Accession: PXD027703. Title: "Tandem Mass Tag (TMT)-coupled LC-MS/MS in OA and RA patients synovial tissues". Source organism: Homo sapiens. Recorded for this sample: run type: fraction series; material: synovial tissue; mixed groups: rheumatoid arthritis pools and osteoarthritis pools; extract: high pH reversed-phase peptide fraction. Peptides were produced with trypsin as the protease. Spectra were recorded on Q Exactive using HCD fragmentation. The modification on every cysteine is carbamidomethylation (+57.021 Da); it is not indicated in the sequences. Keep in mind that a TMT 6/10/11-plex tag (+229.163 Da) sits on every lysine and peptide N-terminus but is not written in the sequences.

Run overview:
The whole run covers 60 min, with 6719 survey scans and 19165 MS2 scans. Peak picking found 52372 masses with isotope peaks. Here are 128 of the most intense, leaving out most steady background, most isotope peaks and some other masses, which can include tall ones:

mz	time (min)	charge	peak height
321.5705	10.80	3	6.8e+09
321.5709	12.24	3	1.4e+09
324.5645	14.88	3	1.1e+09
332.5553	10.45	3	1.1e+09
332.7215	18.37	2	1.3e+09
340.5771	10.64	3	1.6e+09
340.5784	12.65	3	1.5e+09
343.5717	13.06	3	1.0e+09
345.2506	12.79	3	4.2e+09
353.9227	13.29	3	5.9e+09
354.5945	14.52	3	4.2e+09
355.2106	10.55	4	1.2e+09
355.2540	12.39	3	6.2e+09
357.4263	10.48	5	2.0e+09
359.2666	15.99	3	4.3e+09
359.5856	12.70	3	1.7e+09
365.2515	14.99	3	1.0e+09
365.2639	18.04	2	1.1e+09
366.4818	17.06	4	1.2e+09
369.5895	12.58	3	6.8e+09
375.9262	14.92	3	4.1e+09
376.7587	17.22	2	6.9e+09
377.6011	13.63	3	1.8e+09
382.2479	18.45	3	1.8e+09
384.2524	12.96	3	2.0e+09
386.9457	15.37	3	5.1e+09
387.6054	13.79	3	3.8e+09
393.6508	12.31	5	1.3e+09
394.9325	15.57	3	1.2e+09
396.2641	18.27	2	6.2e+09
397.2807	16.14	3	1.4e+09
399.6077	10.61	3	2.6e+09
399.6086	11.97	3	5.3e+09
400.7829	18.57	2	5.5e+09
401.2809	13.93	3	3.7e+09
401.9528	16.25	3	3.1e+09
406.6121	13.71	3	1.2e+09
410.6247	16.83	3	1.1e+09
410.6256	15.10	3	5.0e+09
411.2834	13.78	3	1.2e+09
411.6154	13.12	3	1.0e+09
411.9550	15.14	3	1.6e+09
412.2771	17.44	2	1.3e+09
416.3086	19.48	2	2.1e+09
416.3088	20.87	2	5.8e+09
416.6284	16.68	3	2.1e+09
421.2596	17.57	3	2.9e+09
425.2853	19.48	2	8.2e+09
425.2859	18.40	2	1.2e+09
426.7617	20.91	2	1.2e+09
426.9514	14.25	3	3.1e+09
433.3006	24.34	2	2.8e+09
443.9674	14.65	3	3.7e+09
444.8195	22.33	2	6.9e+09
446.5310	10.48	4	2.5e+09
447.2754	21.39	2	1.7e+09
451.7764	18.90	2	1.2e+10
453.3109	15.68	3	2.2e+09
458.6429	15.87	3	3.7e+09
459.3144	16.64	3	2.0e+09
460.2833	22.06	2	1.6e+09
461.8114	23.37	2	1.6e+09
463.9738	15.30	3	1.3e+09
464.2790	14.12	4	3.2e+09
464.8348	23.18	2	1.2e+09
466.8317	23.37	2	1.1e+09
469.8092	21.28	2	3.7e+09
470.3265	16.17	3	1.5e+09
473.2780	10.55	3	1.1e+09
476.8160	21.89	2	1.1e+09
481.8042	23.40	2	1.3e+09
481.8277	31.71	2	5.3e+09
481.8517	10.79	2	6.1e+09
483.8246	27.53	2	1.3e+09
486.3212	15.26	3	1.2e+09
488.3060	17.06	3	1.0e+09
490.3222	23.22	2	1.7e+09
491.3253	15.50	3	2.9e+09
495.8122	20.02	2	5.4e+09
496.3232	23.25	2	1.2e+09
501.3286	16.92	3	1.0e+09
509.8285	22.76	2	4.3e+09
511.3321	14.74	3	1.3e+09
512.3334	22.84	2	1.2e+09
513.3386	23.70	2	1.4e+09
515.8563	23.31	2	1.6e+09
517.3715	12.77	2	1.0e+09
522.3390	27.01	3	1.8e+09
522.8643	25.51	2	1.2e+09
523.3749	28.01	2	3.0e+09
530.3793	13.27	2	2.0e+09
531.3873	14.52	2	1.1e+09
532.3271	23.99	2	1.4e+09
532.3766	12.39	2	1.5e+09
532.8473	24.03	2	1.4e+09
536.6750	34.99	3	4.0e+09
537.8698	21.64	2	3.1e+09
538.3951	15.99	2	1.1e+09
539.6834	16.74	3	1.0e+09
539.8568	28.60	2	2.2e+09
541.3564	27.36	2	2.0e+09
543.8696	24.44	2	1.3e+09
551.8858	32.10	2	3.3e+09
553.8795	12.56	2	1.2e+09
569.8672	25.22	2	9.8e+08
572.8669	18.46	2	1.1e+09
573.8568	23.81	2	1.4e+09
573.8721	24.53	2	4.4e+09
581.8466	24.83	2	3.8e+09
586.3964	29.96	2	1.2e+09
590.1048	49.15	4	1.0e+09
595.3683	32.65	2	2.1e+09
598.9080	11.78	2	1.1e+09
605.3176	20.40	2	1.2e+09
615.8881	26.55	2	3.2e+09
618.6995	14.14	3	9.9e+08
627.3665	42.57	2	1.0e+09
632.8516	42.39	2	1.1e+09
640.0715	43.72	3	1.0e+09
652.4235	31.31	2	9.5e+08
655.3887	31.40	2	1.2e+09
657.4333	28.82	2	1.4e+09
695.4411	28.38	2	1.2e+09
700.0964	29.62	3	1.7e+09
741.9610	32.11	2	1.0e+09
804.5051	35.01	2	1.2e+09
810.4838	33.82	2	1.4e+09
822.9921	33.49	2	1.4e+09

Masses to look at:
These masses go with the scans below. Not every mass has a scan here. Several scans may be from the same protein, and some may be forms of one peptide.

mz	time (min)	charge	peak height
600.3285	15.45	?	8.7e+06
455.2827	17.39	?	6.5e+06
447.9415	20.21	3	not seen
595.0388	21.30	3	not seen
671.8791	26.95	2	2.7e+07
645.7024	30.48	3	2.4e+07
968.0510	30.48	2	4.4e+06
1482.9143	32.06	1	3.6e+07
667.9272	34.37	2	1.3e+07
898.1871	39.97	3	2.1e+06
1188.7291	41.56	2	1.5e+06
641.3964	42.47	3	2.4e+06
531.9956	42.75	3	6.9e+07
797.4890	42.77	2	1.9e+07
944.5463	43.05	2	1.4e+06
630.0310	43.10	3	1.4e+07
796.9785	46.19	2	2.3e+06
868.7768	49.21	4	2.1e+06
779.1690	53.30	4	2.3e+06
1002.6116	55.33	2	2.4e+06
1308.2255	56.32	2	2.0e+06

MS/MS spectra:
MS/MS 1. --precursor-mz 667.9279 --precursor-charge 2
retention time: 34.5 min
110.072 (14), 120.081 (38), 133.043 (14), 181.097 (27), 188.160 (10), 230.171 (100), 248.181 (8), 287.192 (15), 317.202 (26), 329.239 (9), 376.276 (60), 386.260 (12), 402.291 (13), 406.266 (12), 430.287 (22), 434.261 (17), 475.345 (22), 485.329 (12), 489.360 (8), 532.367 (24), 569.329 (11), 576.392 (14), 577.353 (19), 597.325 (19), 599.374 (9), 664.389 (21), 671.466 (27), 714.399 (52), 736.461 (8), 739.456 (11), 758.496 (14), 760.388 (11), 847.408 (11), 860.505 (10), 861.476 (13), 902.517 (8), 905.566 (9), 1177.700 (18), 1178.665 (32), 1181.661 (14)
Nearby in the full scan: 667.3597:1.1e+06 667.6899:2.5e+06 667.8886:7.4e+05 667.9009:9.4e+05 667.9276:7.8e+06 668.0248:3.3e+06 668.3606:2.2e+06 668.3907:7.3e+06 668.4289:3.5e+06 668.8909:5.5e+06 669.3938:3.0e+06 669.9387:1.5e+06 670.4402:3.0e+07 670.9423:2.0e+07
Peak assignments:
ion	m/z
tag ion	230.171
y1	376.276
F immonium	120.081
y4	671.466
b1	317.202
b2	430.287
y2	475.345
b4	664.389
b3	577.353
y5	758.496
a2	402.291
b6	860.505
y6	905.566
Top hit: SIFSPVVK (confidence 0.99)
From: Myoferlin (MYOF, Q9NZM1)

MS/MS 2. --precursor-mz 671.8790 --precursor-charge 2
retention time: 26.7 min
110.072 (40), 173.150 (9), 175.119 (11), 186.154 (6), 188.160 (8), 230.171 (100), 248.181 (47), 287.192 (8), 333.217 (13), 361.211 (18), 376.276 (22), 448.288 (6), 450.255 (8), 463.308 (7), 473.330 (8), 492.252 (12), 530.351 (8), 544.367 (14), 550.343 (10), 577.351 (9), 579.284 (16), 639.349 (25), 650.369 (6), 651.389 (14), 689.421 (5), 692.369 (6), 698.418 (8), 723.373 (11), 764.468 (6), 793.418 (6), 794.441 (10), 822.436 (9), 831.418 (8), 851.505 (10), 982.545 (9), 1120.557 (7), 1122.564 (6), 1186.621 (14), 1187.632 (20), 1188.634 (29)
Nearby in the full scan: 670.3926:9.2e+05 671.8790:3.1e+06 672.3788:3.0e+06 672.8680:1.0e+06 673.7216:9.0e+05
Peak assignments:
ion	m/z
tag ion	230.171
y1	376.276
b1	361.211
b3	579.284
y4	651.389
a1	333.217
b2	492.252
y6	851.505
y3	550.343
y7	982.545
y2	463.308
b4	692.369
y5	764.468
b5	793.418
Top hit: MMSLTSSK (confidence 0.99)
From: Serine protease HTRA1 (HTRA1, Q92743)

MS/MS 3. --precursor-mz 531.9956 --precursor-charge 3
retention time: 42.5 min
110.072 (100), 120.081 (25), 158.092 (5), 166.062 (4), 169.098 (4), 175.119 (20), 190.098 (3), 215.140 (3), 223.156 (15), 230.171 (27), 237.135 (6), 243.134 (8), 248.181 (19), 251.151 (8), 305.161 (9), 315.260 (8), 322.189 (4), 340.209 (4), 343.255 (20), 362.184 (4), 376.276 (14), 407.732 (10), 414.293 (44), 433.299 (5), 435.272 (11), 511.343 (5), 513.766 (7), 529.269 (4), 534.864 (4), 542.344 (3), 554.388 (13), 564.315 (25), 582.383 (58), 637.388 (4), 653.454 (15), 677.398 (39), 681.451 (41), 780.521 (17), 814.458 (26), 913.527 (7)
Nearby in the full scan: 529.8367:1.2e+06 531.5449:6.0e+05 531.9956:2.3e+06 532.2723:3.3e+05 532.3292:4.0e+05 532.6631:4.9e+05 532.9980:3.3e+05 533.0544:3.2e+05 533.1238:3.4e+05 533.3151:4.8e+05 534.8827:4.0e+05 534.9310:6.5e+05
Peak assignments:
ion	m/z
H immonium	110.072
b4	582.383
b2	414.293
b5	681.451
y5	677.398
tag ion	230.171
y6	814.458
F immonium	120.081
y4	564.315
b1	343.255
y1	175.119
b6	780.521
a5	653.454
int(HI-CO)	223.156
a4	554.388
y3	435.272
y6^2	407.732
y2-NH3	305.161
int(HI)	251.151
a1	315.260
int(IE)	243.134
y7	913.527
int(VH)	237.135
y1-NH3	158.092
b3	511.343
y2	322.189
int(AP)	169.098
int(IE-CO)	215.140
Top hit: IAPAVVHIELFR (confidence 0.99)
From: Serine protease HTRA1 (HTRA1, Q92743)

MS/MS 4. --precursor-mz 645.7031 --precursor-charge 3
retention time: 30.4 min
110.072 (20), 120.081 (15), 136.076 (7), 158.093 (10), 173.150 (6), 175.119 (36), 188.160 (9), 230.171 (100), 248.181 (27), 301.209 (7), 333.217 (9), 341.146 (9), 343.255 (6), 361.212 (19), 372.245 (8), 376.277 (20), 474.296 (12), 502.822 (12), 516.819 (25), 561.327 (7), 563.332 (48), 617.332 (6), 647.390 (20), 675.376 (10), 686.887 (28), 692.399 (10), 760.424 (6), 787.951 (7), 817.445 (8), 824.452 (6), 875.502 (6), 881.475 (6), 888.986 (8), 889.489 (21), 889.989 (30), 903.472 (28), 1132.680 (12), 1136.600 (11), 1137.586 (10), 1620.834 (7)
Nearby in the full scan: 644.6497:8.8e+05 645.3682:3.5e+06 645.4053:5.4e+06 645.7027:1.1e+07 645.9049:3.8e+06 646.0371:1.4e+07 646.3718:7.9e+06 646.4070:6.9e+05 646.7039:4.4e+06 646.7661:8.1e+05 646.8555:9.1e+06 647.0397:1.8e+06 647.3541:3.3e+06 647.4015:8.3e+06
Peak assignments:
ion	m/z
tag ion	230.171
y4	563.332
y1	175.119
y7	903.472
b8^2	686.887
b5^2	516.819
b1	361.212
F immonium	120.081
b2	474.296
y1-NH3	158.093
b4	675.376
int(PQD)	341.146
a1	333.217
b3	561.327
y11^2	787.951
b10^2	824.452
b9^2	760.424
Top hit: MLSNKPQDFQIR (confidence 0.99)
From: Myoferlin (MYOF, Q9NZM1)

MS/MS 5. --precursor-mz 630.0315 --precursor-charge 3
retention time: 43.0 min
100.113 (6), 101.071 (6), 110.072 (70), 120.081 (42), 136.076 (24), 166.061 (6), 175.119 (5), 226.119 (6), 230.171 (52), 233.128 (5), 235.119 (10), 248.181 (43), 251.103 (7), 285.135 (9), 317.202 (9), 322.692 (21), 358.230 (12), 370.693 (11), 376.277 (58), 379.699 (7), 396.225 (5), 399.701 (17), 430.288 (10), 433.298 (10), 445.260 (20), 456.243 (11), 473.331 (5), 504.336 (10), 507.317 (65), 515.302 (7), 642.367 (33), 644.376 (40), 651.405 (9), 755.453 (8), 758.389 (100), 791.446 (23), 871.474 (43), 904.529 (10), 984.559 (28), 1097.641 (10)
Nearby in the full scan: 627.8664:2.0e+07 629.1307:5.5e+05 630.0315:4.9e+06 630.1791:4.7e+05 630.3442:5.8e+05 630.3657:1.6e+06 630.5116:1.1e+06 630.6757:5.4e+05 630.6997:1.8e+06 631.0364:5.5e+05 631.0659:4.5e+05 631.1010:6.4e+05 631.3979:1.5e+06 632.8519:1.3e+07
Peak assignments:
ion	m/z
b5	758.389
H immonium	110.072
y2	507.317
y1	376.277
tag ion	230.171
b6	871.474
F immonium	120.081
y3	644.376
b7	984.559
y4	791.446
y3^2	322.692
b2	445.260
b1	358.230
y5	904.529
b8	1097.641
int(FH)	285.135
Q immonium	101.071
y4^2	396.225
Top hit: QSPTDILLFHMK (confidence 0.99)
From: Collagen alpha-2(VI) chain (COL6A2, P12110)

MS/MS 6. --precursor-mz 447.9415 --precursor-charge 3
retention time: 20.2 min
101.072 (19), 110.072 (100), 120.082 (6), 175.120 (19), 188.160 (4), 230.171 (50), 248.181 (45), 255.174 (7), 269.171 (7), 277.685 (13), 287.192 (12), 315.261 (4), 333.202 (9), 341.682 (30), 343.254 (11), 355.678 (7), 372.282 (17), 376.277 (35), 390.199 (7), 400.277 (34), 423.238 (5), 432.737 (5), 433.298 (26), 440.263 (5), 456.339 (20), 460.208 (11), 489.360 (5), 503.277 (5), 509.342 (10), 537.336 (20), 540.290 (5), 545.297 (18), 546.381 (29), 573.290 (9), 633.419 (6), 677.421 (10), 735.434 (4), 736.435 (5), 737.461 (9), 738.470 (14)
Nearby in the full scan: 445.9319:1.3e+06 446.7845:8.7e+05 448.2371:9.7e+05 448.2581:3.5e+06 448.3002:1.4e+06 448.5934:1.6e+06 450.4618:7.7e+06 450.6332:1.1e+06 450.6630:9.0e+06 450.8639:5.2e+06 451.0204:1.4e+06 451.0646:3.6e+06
Peak assignments:
ion	m/z
H immonium	110.072
tag ion	230.171
y1	376.277
b2	400.277
y3	546.381
b3	537.336
Q immonium	101.072
a2	372.282
b1	287.192
a3	509.342
y4	677.421
b4^2	333.202
b3^2	269.171
y2	489.360
Top hit: GLHQMGIK (confidence 0.99)
From: Filamin-C (FLNC, Q14315)

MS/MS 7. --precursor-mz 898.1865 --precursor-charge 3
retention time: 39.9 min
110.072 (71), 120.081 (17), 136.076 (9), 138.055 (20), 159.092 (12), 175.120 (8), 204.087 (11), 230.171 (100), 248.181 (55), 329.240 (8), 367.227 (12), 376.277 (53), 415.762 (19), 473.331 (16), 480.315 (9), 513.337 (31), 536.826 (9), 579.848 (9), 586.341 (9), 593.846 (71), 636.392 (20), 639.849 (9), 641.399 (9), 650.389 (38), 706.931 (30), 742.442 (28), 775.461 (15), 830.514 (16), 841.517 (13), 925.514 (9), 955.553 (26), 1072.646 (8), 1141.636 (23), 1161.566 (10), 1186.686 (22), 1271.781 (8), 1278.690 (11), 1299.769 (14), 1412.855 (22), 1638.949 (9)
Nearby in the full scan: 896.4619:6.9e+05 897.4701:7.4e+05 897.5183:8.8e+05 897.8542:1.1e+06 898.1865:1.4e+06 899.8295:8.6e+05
Peak assignments:
ion	m/z
tag ion	230.171
b6^2	593.846
H immonium	110.072
y1	376.277
b7^2	650.389
y2	513.337
b8^2	706.931
y4	742.442
y6	955.553
y7	1141.636
b8	1412.855
b6	1186.686
b3^2	415.762
b3	830.514
b9^2	775.461
b7	1299.769
y5	841.517
W immonium	159.092
y8	1278.690
b11^2	925.514
y3	641.399
b5^2	536.826
y8^2	639.849
b5	1072.646
a7	1271.781
Top hit: KQDIENILHWNVTQHK via the M+2 peak (confidence 0.99)
From: Cytoplasmic aconitate hydratase (ACO1, P21399)

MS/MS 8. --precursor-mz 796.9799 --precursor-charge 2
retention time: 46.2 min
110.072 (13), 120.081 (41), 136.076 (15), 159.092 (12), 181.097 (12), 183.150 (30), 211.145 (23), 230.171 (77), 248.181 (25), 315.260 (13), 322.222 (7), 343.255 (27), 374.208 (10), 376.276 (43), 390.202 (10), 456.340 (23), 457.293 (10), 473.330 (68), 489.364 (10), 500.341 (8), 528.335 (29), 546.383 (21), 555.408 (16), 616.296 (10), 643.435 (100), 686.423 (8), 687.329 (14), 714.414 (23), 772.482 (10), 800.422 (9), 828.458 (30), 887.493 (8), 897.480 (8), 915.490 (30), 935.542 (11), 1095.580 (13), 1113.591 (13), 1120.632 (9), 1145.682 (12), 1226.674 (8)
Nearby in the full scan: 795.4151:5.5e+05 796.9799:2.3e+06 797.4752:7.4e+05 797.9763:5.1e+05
Peak assignments:
ion	m/z
tag ion	230.171
y2	473.330
y1	376.276
b1	343.255
b2	456.340
b3	555.408
Y immonium	136.076
a1	315.260
W immonium	159.092
b7	1120.632
Top hit: LLVWTYDPK (confidence 0.99)
From: Gamma-tubulin complex component 3 (TUBGCP3, Q96CW5)

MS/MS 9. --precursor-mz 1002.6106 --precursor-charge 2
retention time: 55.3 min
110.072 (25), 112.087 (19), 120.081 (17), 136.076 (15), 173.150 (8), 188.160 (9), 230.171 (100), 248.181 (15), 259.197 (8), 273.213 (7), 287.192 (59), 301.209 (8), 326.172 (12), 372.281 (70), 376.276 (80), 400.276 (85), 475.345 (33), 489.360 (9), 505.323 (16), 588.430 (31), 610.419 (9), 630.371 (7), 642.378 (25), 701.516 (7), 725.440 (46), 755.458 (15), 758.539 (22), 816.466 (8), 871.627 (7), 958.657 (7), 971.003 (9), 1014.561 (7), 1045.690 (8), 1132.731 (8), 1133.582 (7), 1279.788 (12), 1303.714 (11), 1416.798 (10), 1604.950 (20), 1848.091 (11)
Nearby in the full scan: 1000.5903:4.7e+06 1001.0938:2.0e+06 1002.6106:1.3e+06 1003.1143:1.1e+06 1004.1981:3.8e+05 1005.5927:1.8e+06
Peak assignments:
ion	m/z
tag ion	230.171
b2	400.276
y1	376.276
a2	372.281
b1	287.192
b5	725.440
y2	475.345
y3	588.430
y5	758.539
y13	1604.950
F immonium	120.081
y10	1279.788
int(PLD)	326.172
b11	1303.714
b12	1416.798
b4	610.419
a1	259.197
y8	1045.690
y9	1132.731
y6	871.627
y4	701.516
y7	958.657
Top hit: GIPLDFSSSLGIIVK (confidence 0.99)
From: Myoferlin (MYOF, Q9NZM1)

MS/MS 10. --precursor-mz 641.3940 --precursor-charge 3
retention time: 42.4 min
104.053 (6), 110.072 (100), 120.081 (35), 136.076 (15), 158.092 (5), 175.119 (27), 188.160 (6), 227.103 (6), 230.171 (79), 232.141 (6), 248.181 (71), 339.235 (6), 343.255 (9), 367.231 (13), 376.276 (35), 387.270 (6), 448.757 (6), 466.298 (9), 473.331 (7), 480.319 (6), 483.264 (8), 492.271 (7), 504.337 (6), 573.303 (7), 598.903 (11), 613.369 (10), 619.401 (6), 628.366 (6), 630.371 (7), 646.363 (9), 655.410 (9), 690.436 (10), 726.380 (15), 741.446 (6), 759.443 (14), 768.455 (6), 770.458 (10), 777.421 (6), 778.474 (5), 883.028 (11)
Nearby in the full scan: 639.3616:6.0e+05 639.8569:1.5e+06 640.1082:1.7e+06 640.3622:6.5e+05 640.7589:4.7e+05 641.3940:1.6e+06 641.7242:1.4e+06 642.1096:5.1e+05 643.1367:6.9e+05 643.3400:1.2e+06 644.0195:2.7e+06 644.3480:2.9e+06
Peak assignments:
ion	m/z
H immonium	110.072
tag ion	230.171
y1	175.119
b4	726.380
b9-H2O^2	759.443
b1	367.231
y8^2	598.903
y5	613.369
b7^2	655.410
y3	387.270
a1	339.235
b9^2	768.455
M immonium	104.053
b2	480.319
y11^2	778.474
y1-NH3	158.092
Top hit: HLMDLLKPELVR (confidence 0.99)
From: Gamma-tubulin complex component 3 (TUBGCP3, Q96CW5)

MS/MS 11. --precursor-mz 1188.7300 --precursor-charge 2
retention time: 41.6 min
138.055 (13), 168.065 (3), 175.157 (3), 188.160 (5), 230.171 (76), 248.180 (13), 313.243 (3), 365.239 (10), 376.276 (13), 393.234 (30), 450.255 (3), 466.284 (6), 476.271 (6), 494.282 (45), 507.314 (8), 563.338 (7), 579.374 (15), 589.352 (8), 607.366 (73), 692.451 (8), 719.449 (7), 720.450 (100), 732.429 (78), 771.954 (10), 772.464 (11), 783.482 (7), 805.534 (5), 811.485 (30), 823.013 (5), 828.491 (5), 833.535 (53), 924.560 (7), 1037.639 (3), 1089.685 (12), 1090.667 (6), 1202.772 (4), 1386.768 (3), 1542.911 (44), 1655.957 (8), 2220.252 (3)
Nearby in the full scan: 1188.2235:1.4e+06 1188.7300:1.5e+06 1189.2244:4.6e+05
Peak assignments:
ion	m/z
b4	720.450
y4	732.429
tag ion	230.171
b3	607.366
b5	833.535
b2	494.282
y9	1542.911
b1	393.234
int(PENLK)	811.485
a3	579.374
y1	376.276
y5	1089.685
y9^2	771.954
a1	365.239
a4	692.451
y2	507.314
b3-H2O	589.352
b2-H2O	476.271
a2	466.284
a5	805.534
y6	1202.772
Top hit: YTIIIPENLKPQMK via the M+1 peak (confidence 0.99)
From: Cytoplasmic aconitate hydratase (ACO1, P21399)

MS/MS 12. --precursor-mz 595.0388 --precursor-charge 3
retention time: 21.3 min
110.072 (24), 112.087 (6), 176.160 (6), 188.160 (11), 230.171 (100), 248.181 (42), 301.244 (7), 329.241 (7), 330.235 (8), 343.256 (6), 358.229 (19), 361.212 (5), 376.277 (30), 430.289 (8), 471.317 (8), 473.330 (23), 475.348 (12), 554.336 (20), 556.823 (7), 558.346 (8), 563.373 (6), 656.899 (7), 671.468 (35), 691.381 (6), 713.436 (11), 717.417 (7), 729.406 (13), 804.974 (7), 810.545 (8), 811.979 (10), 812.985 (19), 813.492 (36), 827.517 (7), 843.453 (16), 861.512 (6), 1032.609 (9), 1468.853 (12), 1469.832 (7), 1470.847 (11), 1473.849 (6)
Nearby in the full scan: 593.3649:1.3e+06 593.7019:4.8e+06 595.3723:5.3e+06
Peak assignments:
ion	m/z
tag ion	230.171
y4	671.468
y1	376.277
b1	358.229
b6	843.453
b5	729.406
y2	475.348
y11^2	713.436
a1	330.235
b3	558.346
b2	471.317
y5-NH3	810.545
y10^2	656.899
b8^2	556.823
R-NH3 immonium	112.087
Top hit: QLSGNNIRPVVK (confidence 0.99)
From: Myoferlin (MYOF, Q9NZM1)

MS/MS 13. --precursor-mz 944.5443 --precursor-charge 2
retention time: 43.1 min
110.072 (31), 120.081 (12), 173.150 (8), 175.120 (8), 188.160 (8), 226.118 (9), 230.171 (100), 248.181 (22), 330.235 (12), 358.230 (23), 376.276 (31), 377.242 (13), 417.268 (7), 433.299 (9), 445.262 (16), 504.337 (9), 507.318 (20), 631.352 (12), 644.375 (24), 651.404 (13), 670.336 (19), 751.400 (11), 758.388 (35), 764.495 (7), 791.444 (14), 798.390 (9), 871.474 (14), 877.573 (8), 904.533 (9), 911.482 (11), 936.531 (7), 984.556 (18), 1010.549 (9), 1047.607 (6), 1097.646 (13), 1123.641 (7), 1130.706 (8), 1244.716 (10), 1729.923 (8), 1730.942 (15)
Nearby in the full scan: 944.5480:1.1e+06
Same neutral mass as scan 5, at another charge and at about the same time. The peaks in common include that scan's b6, b7, b8, y1, y2, y3, y4 and y5.
Peak assignments:
ion	m/z
tag ion	230.171
b5	758.388
y1	376.276
H immonium	110.072
y3	644.375
b1	358.230
y2	507.318
b7	984.556
b2	445.262
y4	791.444
b6	871.474
b8	1097.646
a1	330.235
F immonium	120.081
b9	1244.716
y5	904.533
y7	1130.706
a2	417.268
Top hit: QSPTDILLFHMK (confidence 0.99)
From: Collagen alpha-2(VI) chain (COL6A2, P12110)

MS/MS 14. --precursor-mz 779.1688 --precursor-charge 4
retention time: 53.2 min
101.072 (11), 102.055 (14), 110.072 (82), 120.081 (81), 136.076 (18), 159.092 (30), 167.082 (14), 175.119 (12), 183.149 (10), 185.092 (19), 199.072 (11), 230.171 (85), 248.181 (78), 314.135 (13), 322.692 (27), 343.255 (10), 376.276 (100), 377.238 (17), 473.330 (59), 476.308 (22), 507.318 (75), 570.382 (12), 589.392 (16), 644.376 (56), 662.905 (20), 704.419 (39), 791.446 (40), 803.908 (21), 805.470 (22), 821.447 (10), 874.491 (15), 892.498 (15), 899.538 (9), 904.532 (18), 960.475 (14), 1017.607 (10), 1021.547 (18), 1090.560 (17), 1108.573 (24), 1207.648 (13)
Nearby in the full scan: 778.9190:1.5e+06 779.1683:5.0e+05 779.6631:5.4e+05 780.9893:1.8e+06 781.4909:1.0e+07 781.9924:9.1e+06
Against scan 13, this peptide measures about 1225.57 Da heavier. The peaks in common include that scan's y1, y2, y3, y4 and y5.
Peak assignments:
ion	m/z
y1	376.276
tag ion	230.171
H immonium	110.072
F immonium	120.081
y2	507.318
y3	644.376
y4	791.446
b4	704.419
y3^2	322.692
b8	1108.573
b5	805.470
b2	476.308
int(SP)	185.092
b7	1021.547
y5	904.532
b8-H2O	1090.560
b1	377.238
b3	589.392
b6	892.498
b6-H2O	874.491
int(SP-H2O)	167.082
E immonium	102.055
int(PTD)	314.135
b9	1207.648
Q immonium	101.072
y6	1017.607
y12-NH3^2	821.447
Top hit: FVLDTSESVTM[Oxidation]QSPTDILLFHMK (confidence 0.75); or FVLDTSESVTMQSP[Oxidation]TDILLFHMK (confidence 0.25)
Positional isomers that this scan does not fully resolve.
From: Collagen alpha-2(VI) chain (COL6A2, P12110)

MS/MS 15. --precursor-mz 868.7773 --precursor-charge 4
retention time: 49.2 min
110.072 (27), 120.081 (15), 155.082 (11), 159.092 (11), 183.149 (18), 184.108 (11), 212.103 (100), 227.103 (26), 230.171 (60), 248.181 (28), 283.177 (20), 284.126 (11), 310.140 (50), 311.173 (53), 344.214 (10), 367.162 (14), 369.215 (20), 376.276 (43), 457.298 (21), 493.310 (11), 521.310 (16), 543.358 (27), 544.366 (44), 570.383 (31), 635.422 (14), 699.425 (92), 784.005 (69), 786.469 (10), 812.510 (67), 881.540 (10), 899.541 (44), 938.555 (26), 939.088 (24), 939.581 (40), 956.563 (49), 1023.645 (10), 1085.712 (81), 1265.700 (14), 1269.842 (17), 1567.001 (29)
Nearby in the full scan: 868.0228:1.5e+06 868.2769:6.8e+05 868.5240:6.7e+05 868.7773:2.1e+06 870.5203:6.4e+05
Peak assignments:
ion	m/z
int(PN)	212.103
b4	699.425
y6	1085.712
y11^2	784.005
b5	812.510
tag ion	230.171
int(PNV)	311.173
b7	956.563
y3	544.366
b6	899.541
y1	376.276
y14^2+i	939.581
b3	570.383
y11	1567.001
y6^2	543.358
int(PE)	227.103
b7-H2O	938.555
y14^2	939.088
b2	457.298
int(PSIA)	369.215
y8	1269.842
int(PLPNV)	521.310
b10-H2O	1265.700
y8^2	635.422
int(PN-CO)	184.108
int(GPE)	284.126
int(GP)	155.082
b1	344.214
Top hit: NLLEISGPETVPLPNVPSIALPSKPAK via the M+3 peak (confidence 0.98)
From: Charged multivesicular body protein 4b (CHMP4B, Q9H444)

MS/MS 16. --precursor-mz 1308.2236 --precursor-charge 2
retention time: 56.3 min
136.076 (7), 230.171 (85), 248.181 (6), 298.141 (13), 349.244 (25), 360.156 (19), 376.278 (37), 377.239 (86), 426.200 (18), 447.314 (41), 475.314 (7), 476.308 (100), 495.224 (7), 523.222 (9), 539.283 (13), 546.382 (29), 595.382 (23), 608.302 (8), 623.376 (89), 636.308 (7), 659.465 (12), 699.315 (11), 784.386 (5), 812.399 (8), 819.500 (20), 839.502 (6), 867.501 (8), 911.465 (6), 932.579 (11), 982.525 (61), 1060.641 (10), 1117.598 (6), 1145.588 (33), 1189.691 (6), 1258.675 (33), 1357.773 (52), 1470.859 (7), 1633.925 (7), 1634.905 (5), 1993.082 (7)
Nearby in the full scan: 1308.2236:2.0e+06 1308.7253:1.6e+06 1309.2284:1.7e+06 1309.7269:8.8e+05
Peak assignments:
ion	m/z
b2	476.308
b3	623.376
b1	377.239
tag ion	230.171
b6	982.525
y10	1357.773
y2	447.314
y1	376.278
b8	1258.675
b7	1145.588
y3	546.382
a1	349.244
a3	595.382
y5	819.500
int(PFD)	360.156
int(PAEQ)	426.200
int(PAE)	298.141
int(PAEQL)	539.283
y4	659.465
y6	932.579
int(PAEQLC)	699.315
y7	1060.641
int(PFDY)	523.222
b5	867.501
y12	1633.925
y15	1993.082
int(PFDYL)	636.308
y11	1470.859
Y immonium	136.076
a5	839.502
a7	1117.598
y8	1189.691
Top hit: FVFPFDYLPAEQLCIVAK (confidence 0.99)
From: Myoferlin (MYOF, Q9NZM1)

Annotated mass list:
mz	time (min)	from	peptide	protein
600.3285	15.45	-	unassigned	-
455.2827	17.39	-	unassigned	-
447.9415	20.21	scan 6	GLHQMGIK	FLNC
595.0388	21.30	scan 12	QLSGNNIRPVVK	MYOF
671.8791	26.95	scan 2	MMSLTSSK	HTRA1
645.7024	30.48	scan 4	MLSNKPQDFQIR	MYOF
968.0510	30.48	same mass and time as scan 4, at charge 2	MLSNKPQDFQIR	MYOF
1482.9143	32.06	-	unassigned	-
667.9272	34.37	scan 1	SIFSPVVK	MYOF
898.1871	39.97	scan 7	KQDIENILHWNVTQHK via the M+2 peak	ACO1
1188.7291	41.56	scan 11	YTIIIPENLKPQMK via the M+1 peak	ACO1
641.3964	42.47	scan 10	HLMDLLKPELVR	TUBGCP3
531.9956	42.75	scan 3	IAPAVVHIELFR	HTRA1
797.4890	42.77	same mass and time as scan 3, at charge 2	IAPAVVHIELFR	HTRA1
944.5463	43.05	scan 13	QSPTDILLFHMK	COL6A2
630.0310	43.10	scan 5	QSPTDILLFHMK	COL6A2
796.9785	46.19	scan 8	LLVWTYDPK	TUBGCP3
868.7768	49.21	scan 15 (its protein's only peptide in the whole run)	NLLEISGPETVPLPNVPSIALPSKPAK via the M+3 peak	CHMP4B (rests on one peptide)
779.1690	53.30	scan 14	FVLDTSESVTM[Oxidation]QSPTDILLFHMK (site uncertain)	COL6A2
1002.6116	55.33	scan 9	GIPLDFSSSLGIIVK	MYOF
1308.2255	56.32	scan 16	FVFPFDYLPAEQLCIVAK	MYOF

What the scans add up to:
- Scans 1, 4, 9, 12 and 16: 5 peptides of Myoferlin (MYOF, Q9NZM1). These scans cover residues 56-70, 191-202, 210-221, 1230-1237 and 1848-1865 of its 2061 residues.
- Scans 2 and 3: 2 peptides of Serine protease HTRA1 (HTRA1, Q92743). These scans cover residues 179-190 and 387-394 of its 480 residues.
- Scans 5, 13 and 14: 2 peptides of Collagen alpha-2(VI) chain (COL6A2, P12110). These scans cover residues 49-71 of its 1019 residues.
- Scans 7 and 11: 2 peptides of Cytoplasmic aconitate hydratase (ACO1, P21399). These scans cover residues 57-72 and 835-848 of its 889 residues.
- Scans 8 and 10: 2 peptides of Gamma-tubulin complex component 3 (TUBGCP3, Q96CW5). These scans cover residues 367-375 and 576-587 of its 907 residues.